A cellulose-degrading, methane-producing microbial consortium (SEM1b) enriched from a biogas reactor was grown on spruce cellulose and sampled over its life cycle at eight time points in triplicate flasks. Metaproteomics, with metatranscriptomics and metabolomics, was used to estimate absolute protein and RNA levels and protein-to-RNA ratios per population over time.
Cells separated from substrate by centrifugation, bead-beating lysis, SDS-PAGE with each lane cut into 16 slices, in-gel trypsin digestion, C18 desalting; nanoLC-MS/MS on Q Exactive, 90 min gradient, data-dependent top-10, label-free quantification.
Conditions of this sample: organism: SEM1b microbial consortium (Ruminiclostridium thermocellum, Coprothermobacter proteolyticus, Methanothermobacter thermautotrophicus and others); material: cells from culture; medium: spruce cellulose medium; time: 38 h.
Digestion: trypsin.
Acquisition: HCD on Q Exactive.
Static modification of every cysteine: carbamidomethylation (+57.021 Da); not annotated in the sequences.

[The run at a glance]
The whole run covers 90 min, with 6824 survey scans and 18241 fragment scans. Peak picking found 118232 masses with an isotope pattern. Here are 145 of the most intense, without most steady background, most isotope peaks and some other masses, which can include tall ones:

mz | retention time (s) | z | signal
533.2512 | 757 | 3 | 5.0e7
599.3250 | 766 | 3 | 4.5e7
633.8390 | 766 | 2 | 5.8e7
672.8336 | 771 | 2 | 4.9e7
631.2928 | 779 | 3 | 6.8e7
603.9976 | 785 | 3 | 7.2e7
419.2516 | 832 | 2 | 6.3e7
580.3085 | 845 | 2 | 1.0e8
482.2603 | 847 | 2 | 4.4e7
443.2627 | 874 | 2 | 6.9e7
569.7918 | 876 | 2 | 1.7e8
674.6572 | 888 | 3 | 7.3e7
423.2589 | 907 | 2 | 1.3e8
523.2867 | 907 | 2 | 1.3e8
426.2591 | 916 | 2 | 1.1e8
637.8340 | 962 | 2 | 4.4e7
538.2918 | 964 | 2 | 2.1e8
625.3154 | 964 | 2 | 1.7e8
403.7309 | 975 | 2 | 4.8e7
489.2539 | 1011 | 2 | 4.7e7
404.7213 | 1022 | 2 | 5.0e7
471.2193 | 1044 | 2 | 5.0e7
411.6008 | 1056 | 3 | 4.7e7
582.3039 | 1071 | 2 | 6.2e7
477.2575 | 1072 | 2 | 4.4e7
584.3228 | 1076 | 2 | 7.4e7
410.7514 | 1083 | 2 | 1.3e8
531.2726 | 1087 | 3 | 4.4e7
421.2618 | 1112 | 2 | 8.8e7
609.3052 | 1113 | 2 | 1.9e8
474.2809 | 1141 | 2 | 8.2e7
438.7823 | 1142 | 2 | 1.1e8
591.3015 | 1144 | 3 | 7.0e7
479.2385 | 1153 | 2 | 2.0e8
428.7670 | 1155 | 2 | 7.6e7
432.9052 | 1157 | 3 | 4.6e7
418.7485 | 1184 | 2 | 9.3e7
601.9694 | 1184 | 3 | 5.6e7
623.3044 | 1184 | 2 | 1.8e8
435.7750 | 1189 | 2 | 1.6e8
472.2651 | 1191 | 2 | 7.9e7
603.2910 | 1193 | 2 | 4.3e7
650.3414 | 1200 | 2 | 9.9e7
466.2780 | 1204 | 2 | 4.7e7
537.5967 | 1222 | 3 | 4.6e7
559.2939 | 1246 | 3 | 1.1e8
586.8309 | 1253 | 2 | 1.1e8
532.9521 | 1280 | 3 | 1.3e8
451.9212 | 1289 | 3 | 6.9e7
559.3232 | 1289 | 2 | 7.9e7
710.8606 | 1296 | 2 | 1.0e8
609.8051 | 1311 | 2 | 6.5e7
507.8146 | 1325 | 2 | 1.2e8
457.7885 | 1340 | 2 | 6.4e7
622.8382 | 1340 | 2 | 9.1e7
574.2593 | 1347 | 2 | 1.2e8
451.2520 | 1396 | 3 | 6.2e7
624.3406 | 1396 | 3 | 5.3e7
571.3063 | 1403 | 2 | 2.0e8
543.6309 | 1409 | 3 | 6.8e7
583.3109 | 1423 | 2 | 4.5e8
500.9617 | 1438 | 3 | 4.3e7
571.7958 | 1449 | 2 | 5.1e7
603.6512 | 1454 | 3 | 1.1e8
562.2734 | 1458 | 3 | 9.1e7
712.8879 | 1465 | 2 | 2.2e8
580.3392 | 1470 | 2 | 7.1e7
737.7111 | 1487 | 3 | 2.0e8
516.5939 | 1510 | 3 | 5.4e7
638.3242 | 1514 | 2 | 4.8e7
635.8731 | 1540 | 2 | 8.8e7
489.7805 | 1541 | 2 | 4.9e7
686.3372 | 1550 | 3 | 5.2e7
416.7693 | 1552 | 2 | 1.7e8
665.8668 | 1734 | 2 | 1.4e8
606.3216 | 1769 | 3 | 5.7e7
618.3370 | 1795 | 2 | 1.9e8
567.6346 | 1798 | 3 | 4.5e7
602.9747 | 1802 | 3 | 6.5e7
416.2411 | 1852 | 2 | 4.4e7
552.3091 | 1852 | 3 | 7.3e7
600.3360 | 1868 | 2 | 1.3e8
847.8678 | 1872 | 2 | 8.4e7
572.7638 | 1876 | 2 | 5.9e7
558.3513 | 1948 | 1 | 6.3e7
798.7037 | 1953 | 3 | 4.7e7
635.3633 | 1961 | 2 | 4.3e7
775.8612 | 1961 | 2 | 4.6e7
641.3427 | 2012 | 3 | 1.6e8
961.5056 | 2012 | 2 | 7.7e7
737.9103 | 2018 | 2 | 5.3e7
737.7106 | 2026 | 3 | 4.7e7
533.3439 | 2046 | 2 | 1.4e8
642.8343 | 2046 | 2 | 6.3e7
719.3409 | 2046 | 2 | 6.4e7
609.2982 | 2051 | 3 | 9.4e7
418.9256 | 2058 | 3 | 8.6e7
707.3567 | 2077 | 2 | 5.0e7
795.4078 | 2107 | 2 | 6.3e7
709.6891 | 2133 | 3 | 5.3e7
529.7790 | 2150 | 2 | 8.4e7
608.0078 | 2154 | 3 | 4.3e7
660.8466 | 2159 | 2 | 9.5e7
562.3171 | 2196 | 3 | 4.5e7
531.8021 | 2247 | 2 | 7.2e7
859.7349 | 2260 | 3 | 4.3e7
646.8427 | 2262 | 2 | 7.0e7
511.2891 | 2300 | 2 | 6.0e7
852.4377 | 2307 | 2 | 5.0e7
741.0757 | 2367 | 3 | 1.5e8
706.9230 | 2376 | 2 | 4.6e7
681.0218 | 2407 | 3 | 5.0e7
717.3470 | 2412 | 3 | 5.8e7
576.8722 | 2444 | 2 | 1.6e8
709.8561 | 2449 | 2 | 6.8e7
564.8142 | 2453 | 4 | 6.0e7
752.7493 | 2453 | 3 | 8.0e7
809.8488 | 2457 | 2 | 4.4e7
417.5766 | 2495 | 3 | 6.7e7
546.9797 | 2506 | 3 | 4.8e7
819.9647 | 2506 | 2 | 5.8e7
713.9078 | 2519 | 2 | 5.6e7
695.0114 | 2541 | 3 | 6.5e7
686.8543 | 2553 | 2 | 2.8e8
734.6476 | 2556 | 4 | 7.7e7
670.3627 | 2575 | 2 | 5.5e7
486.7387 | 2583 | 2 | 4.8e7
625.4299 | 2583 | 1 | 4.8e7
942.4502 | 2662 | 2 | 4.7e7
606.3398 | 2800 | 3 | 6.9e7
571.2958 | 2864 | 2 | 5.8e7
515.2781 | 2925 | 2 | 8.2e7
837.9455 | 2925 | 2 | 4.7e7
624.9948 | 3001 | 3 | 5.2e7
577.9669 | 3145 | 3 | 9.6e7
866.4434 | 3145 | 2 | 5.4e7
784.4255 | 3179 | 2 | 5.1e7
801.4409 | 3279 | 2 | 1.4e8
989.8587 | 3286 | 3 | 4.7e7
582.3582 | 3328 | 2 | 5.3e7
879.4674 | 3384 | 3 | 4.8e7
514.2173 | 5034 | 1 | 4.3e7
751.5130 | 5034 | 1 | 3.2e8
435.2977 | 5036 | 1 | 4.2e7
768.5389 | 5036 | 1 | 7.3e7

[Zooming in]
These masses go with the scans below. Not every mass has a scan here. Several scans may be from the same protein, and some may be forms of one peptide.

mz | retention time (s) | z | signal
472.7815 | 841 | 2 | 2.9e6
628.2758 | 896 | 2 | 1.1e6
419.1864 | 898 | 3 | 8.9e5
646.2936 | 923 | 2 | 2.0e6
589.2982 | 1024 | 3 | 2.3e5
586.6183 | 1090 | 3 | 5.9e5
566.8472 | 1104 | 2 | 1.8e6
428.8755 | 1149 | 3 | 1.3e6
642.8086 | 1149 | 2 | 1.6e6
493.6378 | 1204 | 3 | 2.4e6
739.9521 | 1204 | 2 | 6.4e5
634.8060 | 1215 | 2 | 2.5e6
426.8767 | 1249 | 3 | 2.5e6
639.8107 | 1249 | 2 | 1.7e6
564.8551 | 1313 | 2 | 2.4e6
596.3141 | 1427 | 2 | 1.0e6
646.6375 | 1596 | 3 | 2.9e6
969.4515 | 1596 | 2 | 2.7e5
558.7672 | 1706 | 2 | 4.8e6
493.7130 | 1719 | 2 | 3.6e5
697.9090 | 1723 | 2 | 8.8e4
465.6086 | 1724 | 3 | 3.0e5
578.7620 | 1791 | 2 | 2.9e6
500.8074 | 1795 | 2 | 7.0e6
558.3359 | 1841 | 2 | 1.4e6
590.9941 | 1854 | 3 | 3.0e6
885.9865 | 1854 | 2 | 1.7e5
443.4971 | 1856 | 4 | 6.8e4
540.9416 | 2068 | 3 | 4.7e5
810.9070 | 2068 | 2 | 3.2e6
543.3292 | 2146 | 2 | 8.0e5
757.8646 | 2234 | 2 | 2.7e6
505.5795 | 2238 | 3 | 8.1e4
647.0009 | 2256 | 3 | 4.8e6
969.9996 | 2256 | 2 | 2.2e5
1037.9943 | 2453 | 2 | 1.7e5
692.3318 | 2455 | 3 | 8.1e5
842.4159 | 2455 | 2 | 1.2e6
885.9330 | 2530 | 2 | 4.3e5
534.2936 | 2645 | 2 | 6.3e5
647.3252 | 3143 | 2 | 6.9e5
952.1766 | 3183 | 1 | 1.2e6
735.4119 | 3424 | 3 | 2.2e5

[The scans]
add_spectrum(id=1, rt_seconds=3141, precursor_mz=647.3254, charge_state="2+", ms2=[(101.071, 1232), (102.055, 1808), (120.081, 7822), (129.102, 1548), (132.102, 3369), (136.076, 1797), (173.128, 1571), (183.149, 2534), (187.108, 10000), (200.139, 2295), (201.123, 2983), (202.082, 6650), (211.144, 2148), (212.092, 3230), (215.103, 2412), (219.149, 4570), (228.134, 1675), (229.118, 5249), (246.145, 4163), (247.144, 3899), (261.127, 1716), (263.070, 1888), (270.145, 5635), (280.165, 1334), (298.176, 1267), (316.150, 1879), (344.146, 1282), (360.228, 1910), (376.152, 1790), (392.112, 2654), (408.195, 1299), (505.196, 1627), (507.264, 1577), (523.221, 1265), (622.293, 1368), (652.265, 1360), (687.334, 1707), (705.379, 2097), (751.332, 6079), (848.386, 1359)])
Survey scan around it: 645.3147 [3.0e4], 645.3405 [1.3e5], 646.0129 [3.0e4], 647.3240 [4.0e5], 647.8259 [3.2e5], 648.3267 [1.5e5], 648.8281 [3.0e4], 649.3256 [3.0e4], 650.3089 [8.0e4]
Identified fragments: no assignments
Call: no peptide assigned

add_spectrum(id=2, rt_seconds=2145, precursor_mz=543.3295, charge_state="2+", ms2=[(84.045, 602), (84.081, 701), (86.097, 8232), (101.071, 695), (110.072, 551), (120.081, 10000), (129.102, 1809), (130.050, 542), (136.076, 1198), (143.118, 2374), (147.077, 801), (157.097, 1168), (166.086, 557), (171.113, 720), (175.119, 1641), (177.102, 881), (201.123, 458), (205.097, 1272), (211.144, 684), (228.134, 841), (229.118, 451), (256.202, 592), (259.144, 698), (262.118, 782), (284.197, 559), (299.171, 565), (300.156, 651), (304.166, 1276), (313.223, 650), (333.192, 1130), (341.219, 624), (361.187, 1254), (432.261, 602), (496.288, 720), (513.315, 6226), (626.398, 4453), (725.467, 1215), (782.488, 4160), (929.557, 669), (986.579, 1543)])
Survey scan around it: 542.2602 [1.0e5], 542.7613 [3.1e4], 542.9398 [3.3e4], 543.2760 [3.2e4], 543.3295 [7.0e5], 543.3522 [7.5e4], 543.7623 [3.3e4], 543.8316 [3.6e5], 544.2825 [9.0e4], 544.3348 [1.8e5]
Identified fragments:
84.045 immonium Q-NH3
86.097 immonium L/I
101.071 immonium Q
120.081 immonium F
129.102 a2
157.097 b2
175.119 y1
177.102 int GF-CO
205.097 int GF
211.144 int LP
262.118 int GFG
304.166 b3
333.192 a4
361.187 b4
496.288 y4-NH3
513.315 y4
626.398 y5
725.467 y6
782.488 y7
929.557 y8
986.579 y9
Call: VGFGVLPLQR
Chance of being right: 99%
From: Aldo/keto reductase (Cst_c22270, L7VQW6, Thermoclostridium stercorarium)

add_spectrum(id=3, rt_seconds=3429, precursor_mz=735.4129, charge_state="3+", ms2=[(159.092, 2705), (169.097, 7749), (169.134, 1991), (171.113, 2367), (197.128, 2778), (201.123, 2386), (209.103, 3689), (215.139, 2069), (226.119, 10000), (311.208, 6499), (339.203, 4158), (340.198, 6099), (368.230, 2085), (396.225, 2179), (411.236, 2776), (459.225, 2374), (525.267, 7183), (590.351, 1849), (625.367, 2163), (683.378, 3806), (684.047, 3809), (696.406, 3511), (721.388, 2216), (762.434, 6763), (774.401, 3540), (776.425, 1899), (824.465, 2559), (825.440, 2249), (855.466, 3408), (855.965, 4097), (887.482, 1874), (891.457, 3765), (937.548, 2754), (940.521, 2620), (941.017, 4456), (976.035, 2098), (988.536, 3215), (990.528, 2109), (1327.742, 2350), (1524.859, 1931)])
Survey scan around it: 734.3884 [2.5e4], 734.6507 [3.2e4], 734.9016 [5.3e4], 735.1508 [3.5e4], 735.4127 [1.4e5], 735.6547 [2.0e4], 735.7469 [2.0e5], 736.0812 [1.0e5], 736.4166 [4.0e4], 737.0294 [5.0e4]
Identified fragments:
226.119 int PAG
339.203 int PAGL
340.198 y3
396.225 int PAGLG
411.236 y4
459.225 int PVFD
525.267 int PAGLGE
625.367 y6
683.378 y20³⁺
696.406 y7
762.434 y14²⁺
824.465 y8
855.466 y16²⁺
855.965 y16²⁺+i
937.548 y9
940.521 y18²⁺
941.017 y18²⁺+i
976.035 y19²⁺
1327.742 y12
Call: GVPAGLGEPVFDKLQATLAHAL
Chance of being right: 99%
From: Chorismate synthase (aroC, A3DDD8, Acetivibrio thermocellus)

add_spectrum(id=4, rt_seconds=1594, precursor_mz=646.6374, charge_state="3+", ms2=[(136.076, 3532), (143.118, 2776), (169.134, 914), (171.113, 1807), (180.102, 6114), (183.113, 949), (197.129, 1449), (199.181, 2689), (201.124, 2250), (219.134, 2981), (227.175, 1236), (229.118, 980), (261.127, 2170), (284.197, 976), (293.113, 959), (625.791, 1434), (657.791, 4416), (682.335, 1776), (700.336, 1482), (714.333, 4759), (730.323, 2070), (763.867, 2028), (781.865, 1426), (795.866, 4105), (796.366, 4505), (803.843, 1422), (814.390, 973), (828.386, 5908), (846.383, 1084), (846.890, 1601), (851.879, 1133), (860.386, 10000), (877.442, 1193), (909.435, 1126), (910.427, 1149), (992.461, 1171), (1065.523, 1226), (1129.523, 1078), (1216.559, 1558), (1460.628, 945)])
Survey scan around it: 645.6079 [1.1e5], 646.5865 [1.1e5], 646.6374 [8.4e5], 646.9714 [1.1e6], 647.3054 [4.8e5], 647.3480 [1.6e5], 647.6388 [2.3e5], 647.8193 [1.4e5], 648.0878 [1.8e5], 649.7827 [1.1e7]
Identified fragments:
136.076 immonium Y
197.129 b2-CH4SO
201.124 y2-H2O
219.134 y2
261.127 b2
657.791 b11²⁺
714.333 b12²⁺
795.866 b13²⁺
796.366 b13²⁺+i
851.879 b14-NH3²⁺
860.386 b14²⁺
877.442 y7-H2O
Call: LM[+15.9949]NESHDSLRDLYEVT
Chance of being right: 90%
From: Galactokinase (galK, L7VSA1, Thermoclostridium stercorarium)

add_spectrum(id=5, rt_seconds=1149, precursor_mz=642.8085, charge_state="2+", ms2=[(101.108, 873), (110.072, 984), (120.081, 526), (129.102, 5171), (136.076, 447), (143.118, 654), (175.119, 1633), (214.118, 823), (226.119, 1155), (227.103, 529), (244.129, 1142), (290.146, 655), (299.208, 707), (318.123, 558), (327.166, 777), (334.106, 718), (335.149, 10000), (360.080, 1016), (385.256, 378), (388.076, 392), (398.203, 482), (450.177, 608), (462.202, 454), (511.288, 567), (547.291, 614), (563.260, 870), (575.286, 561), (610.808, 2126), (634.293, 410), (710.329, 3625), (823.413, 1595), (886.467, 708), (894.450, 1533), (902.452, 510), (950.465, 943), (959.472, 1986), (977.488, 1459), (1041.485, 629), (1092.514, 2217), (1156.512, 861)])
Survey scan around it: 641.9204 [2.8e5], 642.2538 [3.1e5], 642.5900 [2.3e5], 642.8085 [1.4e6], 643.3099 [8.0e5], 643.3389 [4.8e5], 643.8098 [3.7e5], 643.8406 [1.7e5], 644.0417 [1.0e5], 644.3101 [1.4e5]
Identified fragments:
101.108 a1
120.081 immonium F
175.119 y1
226.119 b2-H2O
227.103 b2-NH3
244.129 b2
318.123 y2-NH3
327.166 b3-CH4SO
334.106 int DM[+15.9949]A
335.149 y2
398.203 b4-CH4SO
450.177 y3
462.202 b4
511.288 b5-CH4SO
547.291 a5
563.260 y4
575.286 b5
610.808 precursor-CH4SO²⁺
634.293 precursor-NH3²⁺
710.329 y5
823.413 y6
886.467 b8-CH4SO
894.450 y7
950.465 b8
977.488 y8-CH4SO
1041.485 y8
1092.514 y9-CH4SO
1156.512 y9
Call: KDM[+15.9949]AIFLDCR
Chance of being right: 99%
From: Galactokinase (galK, L7VSA1, Thermoclostridium stercorarium)
Likely also present: VGGIGGGTCAAPLR/2 at m/z 643.34, with b3 214.118, y3 385.256, y9 902.452, y10 959.472

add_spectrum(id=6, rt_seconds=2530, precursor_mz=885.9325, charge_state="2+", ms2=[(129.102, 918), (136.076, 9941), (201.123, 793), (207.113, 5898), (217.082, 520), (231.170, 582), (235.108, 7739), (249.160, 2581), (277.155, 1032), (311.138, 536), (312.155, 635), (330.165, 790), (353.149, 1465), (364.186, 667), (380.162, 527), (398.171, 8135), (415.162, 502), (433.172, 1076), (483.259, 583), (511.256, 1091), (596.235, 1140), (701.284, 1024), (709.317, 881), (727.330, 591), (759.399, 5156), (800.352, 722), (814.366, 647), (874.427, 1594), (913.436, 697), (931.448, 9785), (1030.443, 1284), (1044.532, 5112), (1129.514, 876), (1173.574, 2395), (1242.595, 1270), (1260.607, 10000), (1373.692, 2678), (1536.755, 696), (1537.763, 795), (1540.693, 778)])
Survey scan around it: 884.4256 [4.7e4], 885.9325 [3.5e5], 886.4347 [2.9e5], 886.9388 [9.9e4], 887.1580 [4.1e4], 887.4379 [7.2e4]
Identified fragments:
136.076 immonium Y
201.123 int IS
207.113 a2
217.082 int SE
231.170 y2
235.108 b2
249.160 int YI-CO
277.155 int YI
311.138 int FY
312.155 int ISE-H2O
330.165 int ISE
364.186 int YIS
380.162 b3-H2O
398.171 b3
483.259 a4
511.256 b4
709.317 b6-H2O
727.330 b6
759.399 y7
874.427 y8
913.436 y9-H2O
931.448 y9
1044.532 y10
1173.574 y11
1242.595 y12-H2O
1260.607 y12
1373.692 y13
1536.755 y14
1537.763 y14+i
1540.693 b14
Call: SFYISEIGDGGREEVI
Chance of being right: 99%
From: Galactokinase (galK, L7VSA1, Thermoclostridium stercorarium)

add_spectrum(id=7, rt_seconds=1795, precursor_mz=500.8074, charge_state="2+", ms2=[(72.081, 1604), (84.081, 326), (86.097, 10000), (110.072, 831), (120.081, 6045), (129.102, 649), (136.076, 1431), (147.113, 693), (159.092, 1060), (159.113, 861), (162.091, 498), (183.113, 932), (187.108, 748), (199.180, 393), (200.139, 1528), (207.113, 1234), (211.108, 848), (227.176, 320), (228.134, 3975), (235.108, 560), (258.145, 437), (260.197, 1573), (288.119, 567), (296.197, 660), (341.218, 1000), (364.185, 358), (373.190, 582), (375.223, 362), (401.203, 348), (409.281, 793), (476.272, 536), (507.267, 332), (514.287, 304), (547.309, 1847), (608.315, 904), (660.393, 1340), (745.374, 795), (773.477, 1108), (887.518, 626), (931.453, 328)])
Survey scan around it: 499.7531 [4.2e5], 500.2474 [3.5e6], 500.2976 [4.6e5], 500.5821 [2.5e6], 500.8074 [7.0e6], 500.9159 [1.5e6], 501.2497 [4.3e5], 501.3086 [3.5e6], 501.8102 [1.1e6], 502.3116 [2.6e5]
Identified fragments:
84.081 immonium K-NH3
86.097 immonium L/I
129.102 y1-H2O
147.113 y1
199.180 int LI-CO
200.139 a2
211.108 b2-NH3
227.176 int LI
228.134 b2
260.197 y2
288.119 int ATD
341.218 b3
375.223 y3
401.203 int IATD
476.272 y4
547.309 y5
660.393 y6
773.477 y7
887.518 y8
Call: INLIATDLK
Chance of being right: 99%
From: Galactokinase (galK, L7VSA1, Thermoclostridium stercorarium)

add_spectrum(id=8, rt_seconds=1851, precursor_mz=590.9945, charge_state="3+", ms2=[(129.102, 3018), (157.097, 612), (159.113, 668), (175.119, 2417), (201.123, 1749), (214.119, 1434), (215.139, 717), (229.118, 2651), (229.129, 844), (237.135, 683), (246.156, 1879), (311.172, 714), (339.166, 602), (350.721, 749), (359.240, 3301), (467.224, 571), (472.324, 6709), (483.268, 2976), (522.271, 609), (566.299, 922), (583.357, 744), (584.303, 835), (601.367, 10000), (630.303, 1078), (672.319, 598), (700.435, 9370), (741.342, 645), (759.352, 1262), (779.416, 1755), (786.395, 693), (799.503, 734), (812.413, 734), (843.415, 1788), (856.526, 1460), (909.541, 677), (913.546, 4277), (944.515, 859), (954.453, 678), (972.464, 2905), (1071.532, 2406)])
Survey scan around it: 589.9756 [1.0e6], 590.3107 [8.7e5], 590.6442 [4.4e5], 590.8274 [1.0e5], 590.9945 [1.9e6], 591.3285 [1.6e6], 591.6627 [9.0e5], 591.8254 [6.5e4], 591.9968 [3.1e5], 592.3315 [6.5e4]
Identified fragments:
129.102 int VG-CO
157.097 int VG
175.119 y1
201.123 int VE-CO
214.119 int VGG
229.118 int VE
229.129 y2-NH3
246.156 y2
350.721 y6²⁺
359.240 y3
472.324 y4
583.357 y5-H2O
601.367 y5
672.319 b6
700.435 y6
741.342 b7-H2O
759.352 b7
799.503 y7
856.526 y8
913.546 y9
954.453 b10-H2O
972.464 b10
1071.532 b11
Call: IKEEGDSVGGVVEIIAR
Chance of being right: 98%
From: Chorismate synthase (aroC, A3DDD8, Acetivibrio thermocellus)

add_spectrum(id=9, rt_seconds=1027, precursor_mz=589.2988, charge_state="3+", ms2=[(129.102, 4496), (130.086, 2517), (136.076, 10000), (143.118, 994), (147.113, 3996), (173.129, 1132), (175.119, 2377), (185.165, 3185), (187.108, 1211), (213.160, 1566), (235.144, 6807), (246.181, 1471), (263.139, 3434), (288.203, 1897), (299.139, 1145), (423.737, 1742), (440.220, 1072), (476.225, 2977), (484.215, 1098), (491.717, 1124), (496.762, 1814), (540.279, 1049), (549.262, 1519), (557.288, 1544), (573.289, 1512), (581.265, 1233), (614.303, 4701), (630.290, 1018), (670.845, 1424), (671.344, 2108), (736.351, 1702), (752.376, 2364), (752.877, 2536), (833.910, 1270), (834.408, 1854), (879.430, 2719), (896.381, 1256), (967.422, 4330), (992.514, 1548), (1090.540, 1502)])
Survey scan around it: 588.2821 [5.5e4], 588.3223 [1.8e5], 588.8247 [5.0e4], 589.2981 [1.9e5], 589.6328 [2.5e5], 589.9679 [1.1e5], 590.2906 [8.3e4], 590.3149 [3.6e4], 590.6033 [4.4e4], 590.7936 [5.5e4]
Identified fragments:
129.102 y1-H2O
130.086 y1-NH3
136.076 immonium Y
147.113 y1
185.165 int IV-CO
213.160 int IV
235.144 a2
246.181 y2
263.139 b2
423.737 y7²⁺
440.220 int YYL
614.303 y10²⁺
670.845 y11²⁺
671.344 y11²⁺+i
752.376 y12²⁺
752.877 y12²⁺+i
833.910 y13²⁺
834.408 y13²⁺+i
1090.540 y9
Call: VYYLHEDDRSEIVK
Chance of being right: 99%
From: Coenzyme F420H(2) oxidase (fpaA, O27404, Methanothermobacter thermautotrophicus)

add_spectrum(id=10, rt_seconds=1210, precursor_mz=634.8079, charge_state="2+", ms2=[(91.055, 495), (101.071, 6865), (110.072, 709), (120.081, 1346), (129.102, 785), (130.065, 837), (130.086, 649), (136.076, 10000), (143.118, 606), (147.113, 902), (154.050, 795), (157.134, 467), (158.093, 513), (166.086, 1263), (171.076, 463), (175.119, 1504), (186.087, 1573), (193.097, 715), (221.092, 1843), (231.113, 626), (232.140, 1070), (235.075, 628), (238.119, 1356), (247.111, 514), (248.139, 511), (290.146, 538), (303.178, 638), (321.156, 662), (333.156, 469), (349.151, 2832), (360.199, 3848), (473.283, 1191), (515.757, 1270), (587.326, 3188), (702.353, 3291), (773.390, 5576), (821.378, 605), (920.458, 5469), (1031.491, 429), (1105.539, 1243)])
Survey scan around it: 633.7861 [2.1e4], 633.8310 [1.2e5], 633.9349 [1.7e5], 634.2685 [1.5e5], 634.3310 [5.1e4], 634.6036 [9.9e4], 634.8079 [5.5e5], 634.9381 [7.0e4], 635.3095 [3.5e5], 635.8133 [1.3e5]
Identified fragments:
101.071 immonium Q
120.081 immonium F
136.076 immonium Y
158.093 y1-NH3
175.119 y1
186.087 int GQ
193.097 a2
221.092 b2
232.140 y2
303.178 y3
321.156 a3
333.156 int GQF
349.151 b3
360.199 y4
473.283 y5
515.757 y10-H2O²⁺
587.326 y6
702.353 y7
773.390 y8
920.458 y9
1031.491 y10-NH3
1105.539 y11
Call: YGQFADNIGAGR
Chance of being right: 99%
From: Chorismate synthase (aroC, A3DDD8, Acetivibrio thermocellus)

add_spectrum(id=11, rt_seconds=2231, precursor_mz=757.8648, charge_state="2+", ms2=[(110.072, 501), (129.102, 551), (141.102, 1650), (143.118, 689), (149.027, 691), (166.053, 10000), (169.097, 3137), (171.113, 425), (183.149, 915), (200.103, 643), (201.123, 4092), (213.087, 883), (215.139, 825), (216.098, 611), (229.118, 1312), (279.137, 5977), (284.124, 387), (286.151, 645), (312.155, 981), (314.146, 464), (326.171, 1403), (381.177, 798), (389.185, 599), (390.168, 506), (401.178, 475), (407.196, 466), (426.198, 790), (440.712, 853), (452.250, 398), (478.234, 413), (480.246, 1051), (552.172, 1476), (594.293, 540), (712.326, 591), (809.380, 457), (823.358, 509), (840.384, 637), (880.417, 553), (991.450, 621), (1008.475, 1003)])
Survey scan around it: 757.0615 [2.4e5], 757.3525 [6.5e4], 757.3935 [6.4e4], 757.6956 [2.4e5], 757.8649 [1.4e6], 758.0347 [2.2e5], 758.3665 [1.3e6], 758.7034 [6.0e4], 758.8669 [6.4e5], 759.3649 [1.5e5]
Identified fragments:
141.102 int PA-CO
166.053 y1
169.097 int PA
200.103 int AQ
201.123 a2
213.087 int PD
215.139 y2-CH4SO
216.098 int NT
229.118 b2
279.137 y2
284.124 int APD
312.155 int PDV
314.146 int NAQ
326.171 b3
381.177 int PAPD
389.185 y3-H2O
390.168 y3-NH3
401.178 int NTNA
407.196 y3
426.198 int PDVN
478.234 y4
480.246 int PAPDV
594.293 int PAPDVN
Call: DIPAPDVNTNAQIM[+15.9949]
Chance of being right: 90%
From: Glutamate dehydrogenase (gluD, F4LUC0, Tepidanaerobacter acetatoxydans)

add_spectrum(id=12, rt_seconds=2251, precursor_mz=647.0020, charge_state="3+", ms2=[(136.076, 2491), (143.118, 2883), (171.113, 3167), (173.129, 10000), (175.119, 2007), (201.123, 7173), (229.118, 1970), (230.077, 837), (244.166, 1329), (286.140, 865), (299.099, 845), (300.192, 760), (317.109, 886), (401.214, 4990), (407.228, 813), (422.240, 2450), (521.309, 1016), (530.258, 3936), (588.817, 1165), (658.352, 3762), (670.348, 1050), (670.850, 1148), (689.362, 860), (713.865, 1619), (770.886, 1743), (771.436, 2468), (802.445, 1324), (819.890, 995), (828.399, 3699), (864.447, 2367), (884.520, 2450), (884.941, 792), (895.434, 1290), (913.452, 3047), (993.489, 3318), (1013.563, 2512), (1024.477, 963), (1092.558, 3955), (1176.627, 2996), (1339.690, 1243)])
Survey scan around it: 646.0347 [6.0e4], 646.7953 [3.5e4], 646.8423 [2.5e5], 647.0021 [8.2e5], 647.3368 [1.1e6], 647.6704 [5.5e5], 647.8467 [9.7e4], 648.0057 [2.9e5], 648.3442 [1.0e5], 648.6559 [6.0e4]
Identified fragments:
136.076 immonium Y
143.118 a2
171.113 b2
175.119 y1
401.214 y3
530.258 y4
588.817 y9²⁺
658.352 y5
771.436 y6
884.520 y7
1013.563 y8
1176.627 y9
Call: LGLEDSFYELLKEPER selected as M+1
Chance of being right: 99%
From: Glutamate dehydrogenase (gluD, F4LUC0, Tepidanaerobacter acetatoxydans)

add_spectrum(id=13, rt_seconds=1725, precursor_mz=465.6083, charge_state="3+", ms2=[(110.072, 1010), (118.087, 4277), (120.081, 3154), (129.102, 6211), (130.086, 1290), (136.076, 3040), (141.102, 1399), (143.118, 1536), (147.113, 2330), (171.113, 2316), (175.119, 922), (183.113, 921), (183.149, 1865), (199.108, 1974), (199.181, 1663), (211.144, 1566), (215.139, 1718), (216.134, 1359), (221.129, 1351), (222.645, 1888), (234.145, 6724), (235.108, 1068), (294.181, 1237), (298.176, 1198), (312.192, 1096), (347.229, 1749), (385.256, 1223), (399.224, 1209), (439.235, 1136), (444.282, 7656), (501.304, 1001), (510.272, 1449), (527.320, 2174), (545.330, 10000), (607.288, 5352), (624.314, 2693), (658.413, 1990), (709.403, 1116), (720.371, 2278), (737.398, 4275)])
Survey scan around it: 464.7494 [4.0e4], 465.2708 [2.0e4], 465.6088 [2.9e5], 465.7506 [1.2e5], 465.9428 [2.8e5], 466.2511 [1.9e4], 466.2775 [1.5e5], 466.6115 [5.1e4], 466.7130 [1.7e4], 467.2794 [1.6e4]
Identified fragments:
120.081 immonium F
129.102 y1-H2O
130.086 y1-NH3
136.076 immonium Y
147.113 y1
171.113 int TP-CO
183.149 int PL-CO
199.108 int TP
211.144 int PL
215.139 int IT
216.134 y2-H2O
222.645 y4²⁺
234.145 y2
235.108 int YA
294.181 int ITP-H2O
298.176 int PLS
312.192 int ITP
347.229 y3
399.224 int TPLS
439.235 b3
444.282 y4
510.272 b4
527.320 y5-H2O
545.330 y5
607.288 b5-NH3
624.314 b5
658.413 y6
709.403 a6
720.371 b6-NH3
737.398 b6
Call: KFYANLITPLSK
Chance of being right: 99%
From: Coenzyme F420H(2) oxidase (fpaA, O27404, Methanothermobacter thermautotrophicus)

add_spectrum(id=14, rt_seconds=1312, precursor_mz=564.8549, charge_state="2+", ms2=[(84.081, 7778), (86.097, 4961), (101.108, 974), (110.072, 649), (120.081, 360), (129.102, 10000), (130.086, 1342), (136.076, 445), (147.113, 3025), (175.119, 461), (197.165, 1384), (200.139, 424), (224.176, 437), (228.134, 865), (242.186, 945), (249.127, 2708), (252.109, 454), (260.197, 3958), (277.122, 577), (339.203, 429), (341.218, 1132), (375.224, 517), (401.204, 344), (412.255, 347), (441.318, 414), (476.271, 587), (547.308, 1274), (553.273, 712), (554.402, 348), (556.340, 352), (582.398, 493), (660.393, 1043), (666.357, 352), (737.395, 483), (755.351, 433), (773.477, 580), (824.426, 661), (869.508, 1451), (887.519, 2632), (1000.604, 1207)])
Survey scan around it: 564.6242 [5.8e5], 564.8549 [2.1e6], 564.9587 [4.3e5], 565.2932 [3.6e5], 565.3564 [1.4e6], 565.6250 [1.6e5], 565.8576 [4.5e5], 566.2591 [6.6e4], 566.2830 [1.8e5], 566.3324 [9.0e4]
Against scan 7, this peptide measures about 128.10 Da heavier. The peaks in common include scan 7's y1, y2, y3, y4, y5, y6, y7 and y8.
Identified fragments:
84.081 immonium K-NH3
86.097 immonium L/I
101.108 a1
129.102 y1-H2O
130.086 y1-NH3
147.113 y1
200.139 int IN-CO
224.176 b2-H2O
228.134 int IN
242.186 b2
260.197 y2
339.203 b3-NH3
341.218 int INL
375.224 y3
401.204 int IATD
412.255 int NLIA
476.271 y4
547.308 y5
554.402 a5
556.340 precursor-NH3²⁺
582.398 b5
660.393 y6
773.477 y7
869.508 b8
887.519 y8
1000.604 y9
Call: KINLIATDLK
Chance of being right: 99%
From: Galactokinase (galK, L7VSA1, Thermoclostridium stercorarium)

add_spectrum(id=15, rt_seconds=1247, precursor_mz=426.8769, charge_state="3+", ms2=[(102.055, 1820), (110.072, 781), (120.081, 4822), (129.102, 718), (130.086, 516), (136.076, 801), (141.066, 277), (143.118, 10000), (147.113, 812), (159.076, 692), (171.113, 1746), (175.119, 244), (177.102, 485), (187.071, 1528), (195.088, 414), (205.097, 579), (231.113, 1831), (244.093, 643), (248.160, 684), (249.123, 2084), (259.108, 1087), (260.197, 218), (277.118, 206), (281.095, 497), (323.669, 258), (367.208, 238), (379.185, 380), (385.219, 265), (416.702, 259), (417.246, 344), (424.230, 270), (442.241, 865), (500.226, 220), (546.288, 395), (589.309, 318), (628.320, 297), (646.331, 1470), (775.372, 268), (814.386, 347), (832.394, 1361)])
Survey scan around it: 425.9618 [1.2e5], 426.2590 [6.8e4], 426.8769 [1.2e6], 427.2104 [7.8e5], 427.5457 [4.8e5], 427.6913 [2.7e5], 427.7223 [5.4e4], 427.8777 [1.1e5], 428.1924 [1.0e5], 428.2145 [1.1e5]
Identified fragments:
102.055 immonium E
110.072 immonium H
120.081 immonium F
129.102 y1-H2O
130.086 y1-NH3
143.118 a2
147.113 y1
159.076 int GE-CO
171.113 b2
177.102 int FG-CO
187.071 int GE
195.088 int GH
205.097 int FG
244.093 int GEG
248.160 y2
249.123 int EF-CO
259.108 int EF-H2O
277.118 int EF
323.669 y6²⁺
367.208 y3-H2O
379.185 y7-H2O²⁺
385.219 y3
416.702 y8²⁺
424.230 y4-H2O
442.241 y4
589.309 y5
628.320 y6-H2O
646.331 y6
775.372 y7
814.386 y8-H2O
832.394 y8
Call: GIEFGEGFGHTK
Chance of being right: 99%
From: Chorismate synthase (aroC, A3DDD8, Acetivibrio thermocellus)

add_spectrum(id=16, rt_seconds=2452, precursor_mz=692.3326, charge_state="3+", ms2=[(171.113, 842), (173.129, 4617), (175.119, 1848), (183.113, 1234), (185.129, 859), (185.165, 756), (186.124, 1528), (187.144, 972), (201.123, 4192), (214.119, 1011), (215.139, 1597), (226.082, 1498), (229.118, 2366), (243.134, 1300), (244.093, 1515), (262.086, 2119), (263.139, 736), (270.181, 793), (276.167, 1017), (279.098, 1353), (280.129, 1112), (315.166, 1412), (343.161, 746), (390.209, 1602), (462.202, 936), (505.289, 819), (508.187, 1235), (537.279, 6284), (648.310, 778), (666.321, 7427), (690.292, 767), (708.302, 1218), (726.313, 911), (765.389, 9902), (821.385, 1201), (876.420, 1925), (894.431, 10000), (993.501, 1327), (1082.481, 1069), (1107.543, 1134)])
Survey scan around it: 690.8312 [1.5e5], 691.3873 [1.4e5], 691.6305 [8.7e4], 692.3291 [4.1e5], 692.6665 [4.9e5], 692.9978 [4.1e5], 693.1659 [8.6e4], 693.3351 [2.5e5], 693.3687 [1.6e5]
Identified fragments:
173.129 a2
175.119 y1
183.113 b2-H2O
186.124 int VN-CO
187.144 int TL-CO
201.123 b2
214.119 int VN
215.139 int TL
226.082 int EN-H2O
229.118 int VE
243.134 int LE
244.093 int EN
262.086 int NM[+15.9949]
276.167 y2
315.166 b3
343.161 int ENV
390.209 y3
462.202 b4
537.279 y4
648.310 y5-H2O
666.321 y5
708.302 b6-H2O
726.313 b6
765.389 y6
821.385 b7-H2O
876.420 y7-H2O
894.431 y7
993.501 y8
1082.481 b9
1107.543 y9
Call: TVNM[+15.9949]YTLENVEVEFNTR
Chance of being right: 99%
From: Chorismate synthase (aroC, A3DDD8, Acetivibrio thermocellus)

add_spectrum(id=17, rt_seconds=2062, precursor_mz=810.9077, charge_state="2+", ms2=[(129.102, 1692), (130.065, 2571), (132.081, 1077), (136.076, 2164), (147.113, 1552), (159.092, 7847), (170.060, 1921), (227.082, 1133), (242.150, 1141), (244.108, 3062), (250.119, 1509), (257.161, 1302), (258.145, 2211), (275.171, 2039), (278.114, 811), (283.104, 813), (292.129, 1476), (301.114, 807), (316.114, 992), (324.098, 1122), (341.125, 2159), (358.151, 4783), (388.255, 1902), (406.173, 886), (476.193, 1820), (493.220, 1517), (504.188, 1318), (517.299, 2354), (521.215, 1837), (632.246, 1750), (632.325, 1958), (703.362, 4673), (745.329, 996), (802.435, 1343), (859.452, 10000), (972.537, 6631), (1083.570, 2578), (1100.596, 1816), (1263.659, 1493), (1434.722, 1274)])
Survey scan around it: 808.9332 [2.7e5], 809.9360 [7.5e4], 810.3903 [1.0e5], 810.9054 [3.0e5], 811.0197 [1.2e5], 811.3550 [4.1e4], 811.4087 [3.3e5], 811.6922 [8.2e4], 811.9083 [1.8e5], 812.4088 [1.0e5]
Identified fragments:
129.102 y1-H2O
136.076 immonium Y
147.113 y1
159.092 immonium W
242.150 int QL
244.108 b2
250.119 int NY-CO
257.161 y2-H2O
258.145 y2-NH3
275.171 y2
278.114 int NY
292.129 int YQ
316.114 int ADE
341.125 b3-NH3
358.151 b3
388.255 y3
406.173 int NYQ
493.220 a4
504.188 b4-NH3
517.299 y4
521.215 b4
632.246 b5-NH3
632.325 y5
703.362 y6
745.329 b6-NH3
802.435 y7
859.452 y8
972.537 y9
1083.570 y10-NH3
1100.596 y10
1263.659 y11
1434.722 y13
Call: WGNYQLGVADELQK
Chance of being right: 99%
From: Galactokinase (galK, L7VSA1, Thermoclostridium stercorarium)

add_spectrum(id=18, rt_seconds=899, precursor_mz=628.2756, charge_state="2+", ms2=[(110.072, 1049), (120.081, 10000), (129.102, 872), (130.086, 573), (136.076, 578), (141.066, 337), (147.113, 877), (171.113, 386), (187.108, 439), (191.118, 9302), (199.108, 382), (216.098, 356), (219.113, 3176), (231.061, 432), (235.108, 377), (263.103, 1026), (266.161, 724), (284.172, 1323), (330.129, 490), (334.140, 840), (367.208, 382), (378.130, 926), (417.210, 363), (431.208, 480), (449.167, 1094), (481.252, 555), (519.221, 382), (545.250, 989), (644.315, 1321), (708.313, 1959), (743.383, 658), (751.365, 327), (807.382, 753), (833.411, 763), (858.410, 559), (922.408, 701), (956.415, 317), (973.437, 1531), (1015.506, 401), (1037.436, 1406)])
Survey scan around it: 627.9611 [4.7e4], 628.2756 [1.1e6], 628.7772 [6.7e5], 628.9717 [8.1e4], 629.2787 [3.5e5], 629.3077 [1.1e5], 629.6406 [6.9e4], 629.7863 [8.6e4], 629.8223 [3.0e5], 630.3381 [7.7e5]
Identified fragments:
110.072 immonium H
120.081 immonium F
129.102 y1-H2O
130.086 y1-NH3
136.076 immonium Y
147.113 y1
191.118 a2
219.113 b2
231.061 int DD
235.108 int FD-CO
263.103 int FD
266.161 y2-H2O
284.172 y2
330.129 int DDV
334.140 b3
367.208 y3-CH4SO
378.130 int FDD
431.208 y3
449.167 b4
481.252 y4-CH4SO
519.221 y8²⁺
545.250 y4
644.315 y5-CH4SO
708.313 y5
743.383 y6-CH4SO
807.382 y6
858.410 y7-CH4SO
922.408 y7
973.437 y8-CH4SO
1037.436 y8
Call: AFDDVYNM[+15.9949]HK
Chance of being right: 99%
From: Glutamate dehydrogenase (gluD, F4LUC0, Tepidanaerobacter acetatoxydans)

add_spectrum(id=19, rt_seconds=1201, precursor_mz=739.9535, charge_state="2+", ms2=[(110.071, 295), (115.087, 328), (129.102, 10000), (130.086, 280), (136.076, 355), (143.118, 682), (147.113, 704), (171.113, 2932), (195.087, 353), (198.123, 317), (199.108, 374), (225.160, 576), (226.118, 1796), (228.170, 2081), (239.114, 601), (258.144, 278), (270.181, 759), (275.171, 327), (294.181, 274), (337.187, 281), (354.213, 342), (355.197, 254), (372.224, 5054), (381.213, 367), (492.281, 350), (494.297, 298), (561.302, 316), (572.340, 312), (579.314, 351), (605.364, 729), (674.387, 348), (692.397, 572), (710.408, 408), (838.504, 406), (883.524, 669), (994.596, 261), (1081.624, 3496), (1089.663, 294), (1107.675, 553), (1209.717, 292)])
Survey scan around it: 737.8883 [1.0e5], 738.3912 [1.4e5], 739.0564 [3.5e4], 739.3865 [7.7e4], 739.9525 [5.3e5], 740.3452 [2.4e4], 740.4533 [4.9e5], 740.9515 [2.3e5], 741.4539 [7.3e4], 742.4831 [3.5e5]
Identified fragments:
129.102 y1-H2O
130.086 y1-NH3
143.118 a2
147.113 y1
171.113 b2
198.123 int PQ-CO
199.108 int PT
226.118 int PQ
228.170 int VK
258.144 y2-NH3
270.181 b3
275.171 y2
354.213 y3-H2O
355.197 y3-NH3
372.224 y3
572.340 y5
605.364 y11²⁺
883.524 y8
994.596 b10
1081.624 y10
1089.663 b11-H2O
1107.675 b11
1209.717 y11
Call: VAVKPTPTISIPQK
Chance of being right: 99%
From: Chorismate synthase (aroC, A3DDD8, Acetivibrio thermocellus)

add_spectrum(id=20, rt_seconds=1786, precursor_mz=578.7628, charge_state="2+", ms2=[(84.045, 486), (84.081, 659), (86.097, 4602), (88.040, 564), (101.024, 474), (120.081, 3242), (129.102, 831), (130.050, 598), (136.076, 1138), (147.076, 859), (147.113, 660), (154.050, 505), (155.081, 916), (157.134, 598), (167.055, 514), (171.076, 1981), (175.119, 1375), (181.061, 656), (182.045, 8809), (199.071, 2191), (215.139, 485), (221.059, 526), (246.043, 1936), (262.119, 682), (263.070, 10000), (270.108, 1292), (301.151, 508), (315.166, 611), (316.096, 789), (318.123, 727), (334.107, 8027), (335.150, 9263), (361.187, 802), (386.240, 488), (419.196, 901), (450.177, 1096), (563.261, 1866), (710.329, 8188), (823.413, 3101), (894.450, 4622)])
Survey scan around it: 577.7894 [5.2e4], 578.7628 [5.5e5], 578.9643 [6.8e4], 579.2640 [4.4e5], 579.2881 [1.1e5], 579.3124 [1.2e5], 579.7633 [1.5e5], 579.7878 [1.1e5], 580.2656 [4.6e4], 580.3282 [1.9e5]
Relative to scan 5, this peptide measures about 128.09 Da lighter. Recurring here: scan 5's y1, y2, y3, y4, y5, y6 and y7. Moved by the same mass: that scan's b4 to 334.107 (b3 here).
Identified fragments:
86.097 immonium L/I
88.040 a1
120.081 immonium F
175.119 y1
199.071 b2-CH4SO
263.070 b2
270.108 b3-CH4SO
316.096 b3-H2O
318.123 y2-NH3
334.107 b3
335.150 y2
450.177 y3
563.261 y4
710.329 y5
823.413 y6
894.450 y7
Call: DM[+15.9949]AIFLDCR
Chance of being right: 99%
From: Galactokinase (galK, L7VSA1, Thermoclostridium stercorarium)

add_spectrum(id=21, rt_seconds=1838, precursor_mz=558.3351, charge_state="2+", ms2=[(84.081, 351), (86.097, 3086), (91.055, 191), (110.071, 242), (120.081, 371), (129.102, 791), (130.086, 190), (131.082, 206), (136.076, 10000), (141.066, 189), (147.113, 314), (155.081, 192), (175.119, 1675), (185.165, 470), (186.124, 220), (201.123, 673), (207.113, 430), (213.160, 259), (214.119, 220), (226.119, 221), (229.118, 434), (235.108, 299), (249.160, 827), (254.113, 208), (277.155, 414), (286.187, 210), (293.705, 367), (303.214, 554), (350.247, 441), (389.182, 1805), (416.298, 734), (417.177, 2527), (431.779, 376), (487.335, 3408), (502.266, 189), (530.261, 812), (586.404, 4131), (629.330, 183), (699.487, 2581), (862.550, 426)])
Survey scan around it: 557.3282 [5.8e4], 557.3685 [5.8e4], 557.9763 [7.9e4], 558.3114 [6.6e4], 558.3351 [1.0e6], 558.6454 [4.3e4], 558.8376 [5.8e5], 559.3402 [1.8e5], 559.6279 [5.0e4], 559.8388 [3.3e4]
Identified fragments:
84.081 immonium K-NH3
86.097 immonium L/I
136.076 immonium Y
155.081 a2
175.119 y1
185.165 int LV-CO
207.113 int AY-CO
213.160 int LV
226.119 a3
235.108 int AY
249.160 int YL-CO
254.113 b3
277.155 int YL
286.187 y2-NH3
293.705 y5²⁺
303.214 y2
350.247 y6²⁺
389.182 a4
416.298 y3
417.177 b4
431.779 y7²⁺
487.335 y4
502.266 a5
530.261 b5
586.404 y5
629.330 b6
699.487 y6
862.550 y7
Call: [-17.0265]-QAAYLVAIKR
Chance of being right: 99%
From: Glutamate dehydrogenase (gluD, F4LUC0, Tepidanaerobacter acetatoxydans)

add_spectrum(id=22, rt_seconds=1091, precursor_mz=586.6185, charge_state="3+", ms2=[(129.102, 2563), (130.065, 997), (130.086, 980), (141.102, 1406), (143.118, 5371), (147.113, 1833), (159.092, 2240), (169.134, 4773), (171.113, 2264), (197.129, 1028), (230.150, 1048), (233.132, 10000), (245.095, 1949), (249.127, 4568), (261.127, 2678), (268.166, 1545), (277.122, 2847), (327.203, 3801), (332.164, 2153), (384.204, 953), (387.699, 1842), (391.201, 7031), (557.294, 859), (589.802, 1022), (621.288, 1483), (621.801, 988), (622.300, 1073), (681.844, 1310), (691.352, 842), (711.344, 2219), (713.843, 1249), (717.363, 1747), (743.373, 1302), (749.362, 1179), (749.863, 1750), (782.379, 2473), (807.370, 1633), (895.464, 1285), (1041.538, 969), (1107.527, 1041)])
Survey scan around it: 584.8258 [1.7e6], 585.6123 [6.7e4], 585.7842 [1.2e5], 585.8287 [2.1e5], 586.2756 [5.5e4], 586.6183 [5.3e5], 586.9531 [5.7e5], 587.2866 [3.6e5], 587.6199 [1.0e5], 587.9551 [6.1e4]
Identified fragments:
129.102 y1-H2O
130.086 y1-NH3
147.113 y1
159.092 immonium W
197.129 b2-CH4SO
230.150 y2-CH4SO
233.132 a2
245.095 int PM[+15.9949]
261.127 b2
268.166 b3-CH4SO
277.122 y2-NH3
327.203 y3-CH4SO
332.164 b3
391.201 y3
557.294 y5-CH4SO
589.802 y10-CH4SO²⁺
621.288 y5
621.801 y10²⁺
622.300 y10²⁺+i
681.844 y12-CH4SO²⁺
713.843 y12²⁺
717.363 y13-CH4SO²⁺
743.373 y6-CH4SO
749.362 y13²⁺
749.863 y13²⁺+i
807.370 y6
1041.538 y9-CH4SO
Call: M[+15.9949]IAPSHGQIWTEPM[+15.9949]K
Chance of being right: 99%
From: Coenzyme F420H(2) oxidase (fpaA, O27404, Methanothermobacter thermautotrophicus)

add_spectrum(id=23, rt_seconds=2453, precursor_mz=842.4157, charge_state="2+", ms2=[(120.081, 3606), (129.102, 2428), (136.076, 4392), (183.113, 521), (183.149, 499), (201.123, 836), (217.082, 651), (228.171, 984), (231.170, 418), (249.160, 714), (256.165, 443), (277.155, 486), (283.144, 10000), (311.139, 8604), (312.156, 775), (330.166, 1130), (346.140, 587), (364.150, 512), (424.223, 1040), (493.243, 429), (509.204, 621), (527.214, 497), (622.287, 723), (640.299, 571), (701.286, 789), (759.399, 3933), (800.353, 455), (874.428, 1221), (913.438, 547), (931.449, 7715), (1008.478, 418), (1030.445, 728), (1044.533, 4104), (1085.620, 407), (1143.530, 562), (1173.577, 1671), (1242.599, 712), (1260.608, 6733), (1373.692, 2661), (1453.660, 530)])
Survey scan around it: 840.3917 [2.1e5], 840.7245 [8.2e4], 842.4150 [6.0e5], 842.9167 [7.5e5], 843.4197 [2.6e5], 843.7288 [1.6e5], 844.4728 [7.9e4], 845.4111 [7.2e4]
Against scan 6, this peptide measures about 87.03 Da lighter. Shared peaks include that scan's y2, y7, y8, y9, y10, y11, y12 and y13. Moved by the same mass: scan 6's b3 to 311.139 (b2 here), b4 to 424.223 (b3 here), b6 to 640.299 (b5 here), b14 to 1453.660 (b13 here).
Identified fragments:
120.081 immonium F
136.076 immonium Y
183.113 int IS-H2O
201.123 int IS
217.082 int SE
231.170 y2
249.160 int YI-CO
277.155 int YI
283.144 a2
311.139 b2
312.156 int ISE-H2O
330.166 int ISE
424.223 b3
493.243 b4-H2O
622.287 b5-H2O
640.299 b5
759.399 y7
874.428 y8
913.438 y9-H2O
931.449 y9
1044.533 y10
1173.577 y11
1242.599 y12-H2O
1260.608 y12
1373.692 y13
1453.660 b13
Call: FYISEIGDGGREEVI
Chance of being right: 99%
From: Galactokinase (galK, L7VSA1, Thermoclostridium stercorarium)

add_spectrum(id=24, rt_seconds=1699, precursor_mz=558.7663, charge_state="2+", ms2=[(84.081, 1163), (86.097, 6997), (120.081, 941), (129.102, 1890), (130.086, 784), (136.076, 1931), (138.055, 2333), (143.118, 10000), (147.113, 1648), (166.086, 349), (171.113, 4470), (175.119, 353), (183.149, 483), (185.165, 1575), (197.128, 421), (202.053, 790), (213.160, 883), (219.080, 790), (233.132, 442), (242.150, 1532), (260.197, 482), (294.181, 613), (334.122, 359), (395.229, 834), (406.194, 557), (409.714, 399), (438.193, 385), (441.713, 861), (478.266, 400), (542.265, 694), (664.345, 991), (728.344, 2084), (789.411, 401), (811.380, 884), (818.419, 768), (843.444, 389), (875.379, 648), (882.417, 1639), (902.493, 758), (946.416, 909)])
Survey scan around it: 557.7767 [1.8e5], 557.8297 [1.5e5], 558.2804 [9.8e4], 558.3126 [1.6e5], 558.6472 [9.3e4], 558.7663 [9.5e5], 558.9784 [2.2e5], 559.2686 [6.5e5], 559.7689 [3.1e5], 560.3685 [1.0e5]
Identified fragments:
84.081 immonium K-NH3
86.097 immonium L/I
120.081 immonium F
129.102 y1-H2O
130.086 y1-NH3
143.118 a2
147.113 y1
171.113 b2
219.080 int SM
294.181 y2
334.122 int WM[+15.9949]
395.229 y3
478.266 y4-CH4SO
542.265 y4
664.345 y5-CH4SO
728.344 y5
882.417 y7-CH4SO
946.416 y7
Call: GLSMWM[+15.9949]TFK
Chance of being right: 99%
From: Glutamate dehydrogenase (gluD, F4LUC0, Tepidanaerobacter acetatoxydans)

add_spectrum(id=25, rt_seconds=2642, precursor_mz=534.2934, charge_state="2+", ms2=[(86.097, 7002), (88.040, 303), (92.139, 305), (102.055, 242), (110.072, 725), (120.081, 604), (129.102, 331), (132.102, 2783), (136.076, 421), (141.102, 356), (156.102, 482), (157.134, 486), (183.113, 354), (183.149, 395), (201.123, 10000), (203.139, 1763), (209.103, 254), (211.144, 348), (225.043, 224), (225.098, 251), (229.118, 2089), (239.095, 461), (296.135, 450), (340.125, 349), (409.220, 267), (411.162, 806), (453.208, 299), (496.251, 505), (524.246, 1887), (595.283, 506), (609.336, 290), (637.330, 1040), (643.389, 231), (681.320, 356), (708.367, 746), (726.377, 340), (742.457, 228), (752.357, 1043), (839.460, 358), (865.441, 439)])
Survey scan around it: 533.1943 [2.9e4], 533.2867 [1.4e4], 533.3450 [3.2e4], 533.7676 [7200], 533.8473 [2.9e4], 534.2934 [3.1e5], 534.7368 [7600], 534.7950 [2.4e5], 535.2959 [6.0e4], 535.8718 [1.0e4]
Identified fragments:
86.097 immonium L/I
88.040 a1
110.072 immonium H
132.102 y1
201.123 a2
203.139 y2
209.103 int HA
225.098 int SH
229.118 b2
296.135 int SHA
340.125 int DSH
409.220 int SHAI
411.162 int DSHA
453.208 int LDSH
681.320 b6
708.367 y7-H2O
726.377 y7
752.357 b7
839.460 y8
865.441 b8
Call: DILDSHAIAL
Chance of being right: 99%
From: Coenzyme F420H(2) oxidase (fpaA, O27404, Methanothermobacter thermautotrophicus)

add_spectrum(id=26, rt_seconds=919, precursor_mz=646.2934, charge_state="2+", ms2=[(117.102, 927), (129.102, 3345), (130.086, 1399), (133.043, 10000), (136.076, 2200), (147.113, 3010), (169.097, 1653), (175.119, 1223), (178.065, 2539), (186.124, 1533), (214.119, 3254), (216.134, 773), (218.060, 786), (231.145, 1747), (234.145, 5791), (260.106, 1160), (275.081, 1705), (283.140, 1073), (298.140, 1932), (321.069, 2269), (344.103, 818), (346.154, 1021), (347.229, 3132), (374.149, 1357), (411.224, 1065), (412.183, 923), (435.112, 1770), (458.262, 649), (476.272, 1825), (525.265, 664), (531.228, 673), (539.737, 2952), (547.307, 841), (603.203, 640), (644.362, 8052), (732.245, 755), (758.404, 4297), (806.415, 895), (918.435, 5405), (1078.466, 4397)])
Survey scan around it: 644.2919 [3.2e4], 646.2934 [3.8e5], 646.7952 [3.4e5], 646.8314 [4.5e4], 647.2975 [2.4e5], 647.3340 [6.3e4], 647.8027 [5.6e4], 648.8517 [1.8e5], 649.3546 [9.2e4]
Identified fragments: no assignments
Call: no peptide assigned

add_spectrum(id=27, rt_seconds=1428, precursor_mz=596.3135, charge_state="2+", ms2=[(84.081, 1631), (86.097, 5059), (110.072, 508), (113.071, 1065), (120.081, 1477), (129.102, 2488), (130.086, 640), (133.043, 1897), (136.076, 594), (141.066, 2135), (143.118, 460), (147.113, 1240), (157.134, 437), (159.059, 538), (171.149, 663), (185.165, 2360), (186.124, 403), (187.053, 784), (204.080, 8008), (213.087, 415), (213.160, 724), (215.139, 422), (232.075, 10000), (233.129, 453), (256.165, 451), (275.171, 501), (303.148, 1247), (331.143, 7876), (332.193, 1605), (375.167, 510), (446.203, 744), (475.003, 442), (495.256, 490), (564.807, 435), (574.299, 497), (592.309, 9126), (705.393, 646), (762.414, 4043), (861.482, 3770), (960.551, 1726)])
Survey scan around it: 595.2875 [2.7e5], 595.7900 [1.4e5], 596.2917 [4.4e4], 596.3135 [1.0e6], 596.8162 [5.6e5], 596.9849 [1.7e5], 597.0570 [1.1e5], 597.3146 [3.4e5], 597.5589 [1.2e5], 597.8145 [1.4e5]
Identified fragments:
84.081 immonium K-NH3
86.097 immonium L/I
129.102 y1-H2O
130.086 y1-NH3
133.043 a1
136.076 immonium Y
147.113 y1
204.080 a2
232.075 b2
256.165 int VVG
275.171 y3
303.148 a3
331.143 b3
332.193 y4
375.167 int PYGG
446.203 int PYGGA
495.256 y5
592.309 y6
705.393 y7
762.414 y8
861.482 y9
960.551 y10
Call: CAVVGIPYGGAK
Chance of being right: 99%
From: Glutamate dehydrogenase (gluD, F4LUC0, Tepidanaerobacter acetatoxydans)

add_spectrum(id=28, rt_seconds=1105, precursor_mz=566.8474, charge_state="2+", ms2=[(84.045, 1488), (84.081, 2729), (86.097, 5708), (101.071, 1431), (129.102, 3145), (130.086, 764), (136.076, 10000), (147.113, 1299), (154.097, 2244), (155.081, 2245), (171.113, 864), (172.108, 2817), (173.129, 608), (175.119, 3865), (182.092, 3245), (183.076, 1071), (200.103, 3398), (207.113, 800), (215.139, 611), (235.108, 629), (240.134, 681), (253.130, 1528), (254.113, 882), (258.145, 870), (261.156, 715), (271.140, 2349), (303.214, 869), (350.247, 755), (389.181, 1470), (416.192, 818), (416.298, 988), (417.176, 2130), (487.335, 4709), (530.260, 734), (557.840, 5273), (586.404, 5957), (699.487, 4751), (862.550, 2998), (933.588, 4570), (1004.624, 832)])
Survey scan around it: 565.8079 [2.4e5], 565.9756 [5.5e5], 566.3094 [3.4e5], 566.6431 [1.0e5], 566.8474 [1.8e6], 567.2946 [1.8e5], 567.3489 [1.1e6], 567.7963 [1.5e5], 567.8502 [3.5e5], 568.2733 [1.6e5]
Against scan 21, this peptide measures about 17.02 Da heavier. The peaks in common include scan 21's y1, y2, y3, y4, y5, y6, y6²⁺ and y7. Moved by the same mass: scan 21's b3 to 271.140.
Identified fragments:
84.045 immonium Q-NH3
84.081 immonium K-NH3
86.097 immonium L/I
101.071 a1
136.076 immonium Y
171.113 int VA
172.108 a2
175.119 y1
182.092 b2-H2O
183.076 b2-NH3
200.103 b2
207.113 int AY-CO
235.108 int AY
253.130 b3-H2O
254.113 b3-NH3
271.140 b3
303.214 y2
350.247 y6²⁺
416.192 b4-H2O
416.298 y3
417.176 b4-NH3
487.335 y4
530.260 b5-NH3
557.840 precursor-H2O²⁺
586.404 y5
699.487 y6
862.550 y7
933.588 y8
1004.624 y9
Call: QAAYLVAIKR
Chance of being right: 99%
From: Glutamate dehydrogenase (gluD, F4LUC0, Tepidanaerobacter acetatoxydans)

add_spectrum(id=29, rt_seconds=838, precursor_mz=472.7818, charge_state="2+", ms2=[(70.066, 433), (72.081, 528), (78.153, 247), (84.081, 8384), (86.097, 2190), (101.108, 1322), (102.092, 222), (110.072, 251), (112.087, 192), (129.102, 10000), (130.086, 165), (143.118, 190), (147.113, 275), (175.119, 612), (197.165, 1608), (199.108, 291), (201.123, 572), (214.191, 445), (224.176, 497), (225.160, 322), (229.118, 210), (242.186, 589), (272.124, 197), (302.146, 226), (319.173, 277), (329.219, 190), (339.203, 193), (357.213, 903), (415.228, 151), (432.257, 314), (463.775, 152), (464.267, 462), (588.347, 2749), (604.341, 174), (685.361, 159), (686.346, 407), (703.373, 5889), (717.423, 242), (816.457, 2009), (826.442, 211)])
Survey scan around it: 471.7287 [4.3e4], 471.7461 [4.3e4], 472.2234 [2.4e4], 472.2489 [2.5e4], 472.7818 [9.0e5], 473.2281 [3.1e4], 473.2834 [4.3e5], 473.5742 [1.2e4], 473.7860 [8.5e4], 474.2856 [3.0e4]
Identified fragments:
72.081 immonium V
84.081 immonium K-NH3
86.097 immonium L/I
101.108 a1
112.087 immonium R-NH3
175.119 y1
199.108 b4-NH3²⁺
201.123 int IN[+0.9840]-CO
214.191 a2
224.176 b2-H2O
225.160 b2-NH3
229.118 int IN[+0.9840]
242.186 b2
272.124 int N[+0.9840]GV
302.146 y3-NH3
319.173 y3
329.219 a3
339.203 b3-H2O
357.213 b3
415.228 y4-NH3
432.257 y4
463.775 precursor-H2O²⁺
464.267 precursor-NH3²⁺
588.347 y6
685.361 y7-H2O
686.346 y7-NH3
703.373 y7
816.457 y8
Call: KIN[+0.9840]GVLGSR
Chance of being right: 99%
From: Galactokinase (galK, L7VSA1, Thermoclostridium stercorarium)

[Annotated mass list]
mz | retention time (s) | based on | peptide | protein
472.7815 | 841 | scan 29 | KIN[+0.9840]GVLGSR | galK
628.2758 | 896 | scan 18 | AFDDVYNM[+15.9949]HK | gluD
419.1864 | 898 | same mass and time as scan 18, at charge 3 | AFDDVYNM[+15.9949]HK | gluD
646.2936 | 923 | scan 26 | unknown | -
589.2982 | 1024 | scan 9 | VYYLHEDDRSEIVK | fpaA
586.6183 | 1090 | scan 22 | M[+15.9949]IAPSHGQIWTEPM[+15.9949]K | fpaA
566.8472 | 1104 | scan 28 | QAAYLVAIKR | gluD
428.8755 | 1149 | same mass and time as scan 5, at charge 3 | KDM[+15.9949]AIFLDCR | galK
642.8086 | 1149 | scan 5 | KDM[+15.9949]AIFLDCR | galK
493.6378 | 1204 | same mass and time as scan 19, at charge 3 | VAVKPTPTISIPQK | aroC
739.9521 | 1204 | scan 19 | VAVKPTPTISIPQK | aroC
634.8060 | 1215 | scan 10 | YGQFADNIGAGR | aroC
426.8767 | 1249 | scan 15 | GIEFGEGFGHTK | aroC
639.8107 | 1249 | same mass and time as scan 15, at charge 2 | GIEFGEGFGHTK | aroC
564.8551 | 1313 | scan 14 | KINLIATDLK | galK
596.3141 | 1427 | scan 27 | CAVVGIPYGGAK | gluD
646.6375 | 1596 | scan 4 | LM[+15.9949]NESHDSLRDLYEVT | galK
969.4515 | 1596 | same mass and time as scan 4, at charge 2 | LM[+15.9949]NESHDSLRDLYEVT | galK
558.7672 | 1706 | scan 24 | GLSMWM[+15.9949]TFK | gluD
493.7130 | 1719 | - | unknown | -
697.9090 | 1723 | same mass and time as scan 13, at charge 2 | KFYANLITPLSK | fpaA
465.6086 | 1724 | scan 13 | KFYANLITPLSK | fpaA
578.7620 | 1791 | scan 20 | DM[+15.9949]AIFLDCR | galK
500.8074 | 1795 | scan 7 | INLIATDLK | galK
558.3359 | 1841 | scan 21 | [-17.0265]-QAAYLVAIKR | gluD
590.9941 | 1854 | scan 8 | IKEEGDSVGGVVEIIAR | aroC
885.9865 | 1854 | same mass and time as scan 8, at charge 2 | IKEEGDSVGGVVEIIAR | aroC
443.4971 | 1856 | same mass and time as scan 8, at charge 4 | IKEEGDSVGGVVEIIAR | aroC
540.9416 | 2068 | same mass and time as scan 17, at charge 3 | WGNYQLGVADELQK | galK
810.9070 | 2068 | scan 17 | WGNYQLGVADELQK | galK
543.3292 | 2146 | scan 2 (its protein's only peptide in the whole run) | VGFGVLPLQR | Aldo/keto reductase (L7VQW6) (rests on one peptide)
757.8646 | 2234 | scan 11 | DIPAPDVNTNAQIM[+15.9949] | gluD
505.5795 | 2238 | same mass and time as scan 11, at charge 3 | DIPAPDVNTNAQIM[+15.9949] | gluD
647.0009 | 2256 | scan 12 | LGLEDSFYELLKEPER selected as M+1 | gluD
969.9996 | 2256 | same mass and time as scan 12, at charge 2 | LGLEDSFYELLKEPER selected as M+1 | gluD
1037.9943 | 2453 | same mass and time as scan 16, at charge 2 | TVNM[+15.9949]YTLENVEVEFNTR | aroC
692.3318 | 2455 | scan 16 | TVNM[+15.9949]YTLENVEVEFNTR | aroC
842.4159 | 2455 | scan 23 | FYISEIGDGGREEVI | galK
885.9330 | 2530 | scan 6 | SFYISEIGDGGREEVI | galK
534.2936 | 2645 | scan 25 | DILDSHAIAL | fpaA
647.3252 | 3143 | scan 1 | unknown | -
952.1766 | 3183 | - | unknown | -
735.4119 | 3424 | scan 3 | GVPAGLGEPVFDKLQATLAHAL | aroC

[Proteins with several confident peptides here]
- Scans 3, 8, 10, 15, 16 and 19: 6 peptides of Chorismate synthase (aroC, A3DDD8, Acetivibrio thermocellus). These scans cover residues 133-144, 219-257, 265-276 and 319-349 of its 394 residues.
- Scans 4, 5, 6, 7, 14, 17, 20, 23 and 29: 9 peptides of Galactokinase (galK, L7VSA1, Thermoclostridium stercorarium). These scans cover residues 63-72, 90-103, 187-196, 304-319, 332-340 and 379-394 of its 394 residues.
- Scans 9, 13, 22 and 25: 4 peptides of Coenzyme F420H(2) oxidase (fpaA, O27404, Methanothermobacter thermautotrophicus). These scans cover residues 197-208, 228-242 and 290-313 of its 404 residues.
- Scans 11, 12, 18, 21, 24, 27 and 28: 6 peptides of Glutamate dehydrogenase (gluD, F4LUC0, Tepidanaerobacter acetatoxydans). These scans cover residues 22-37, 86-106, 141-154, 384-393 and 401-410 of its 421 residues.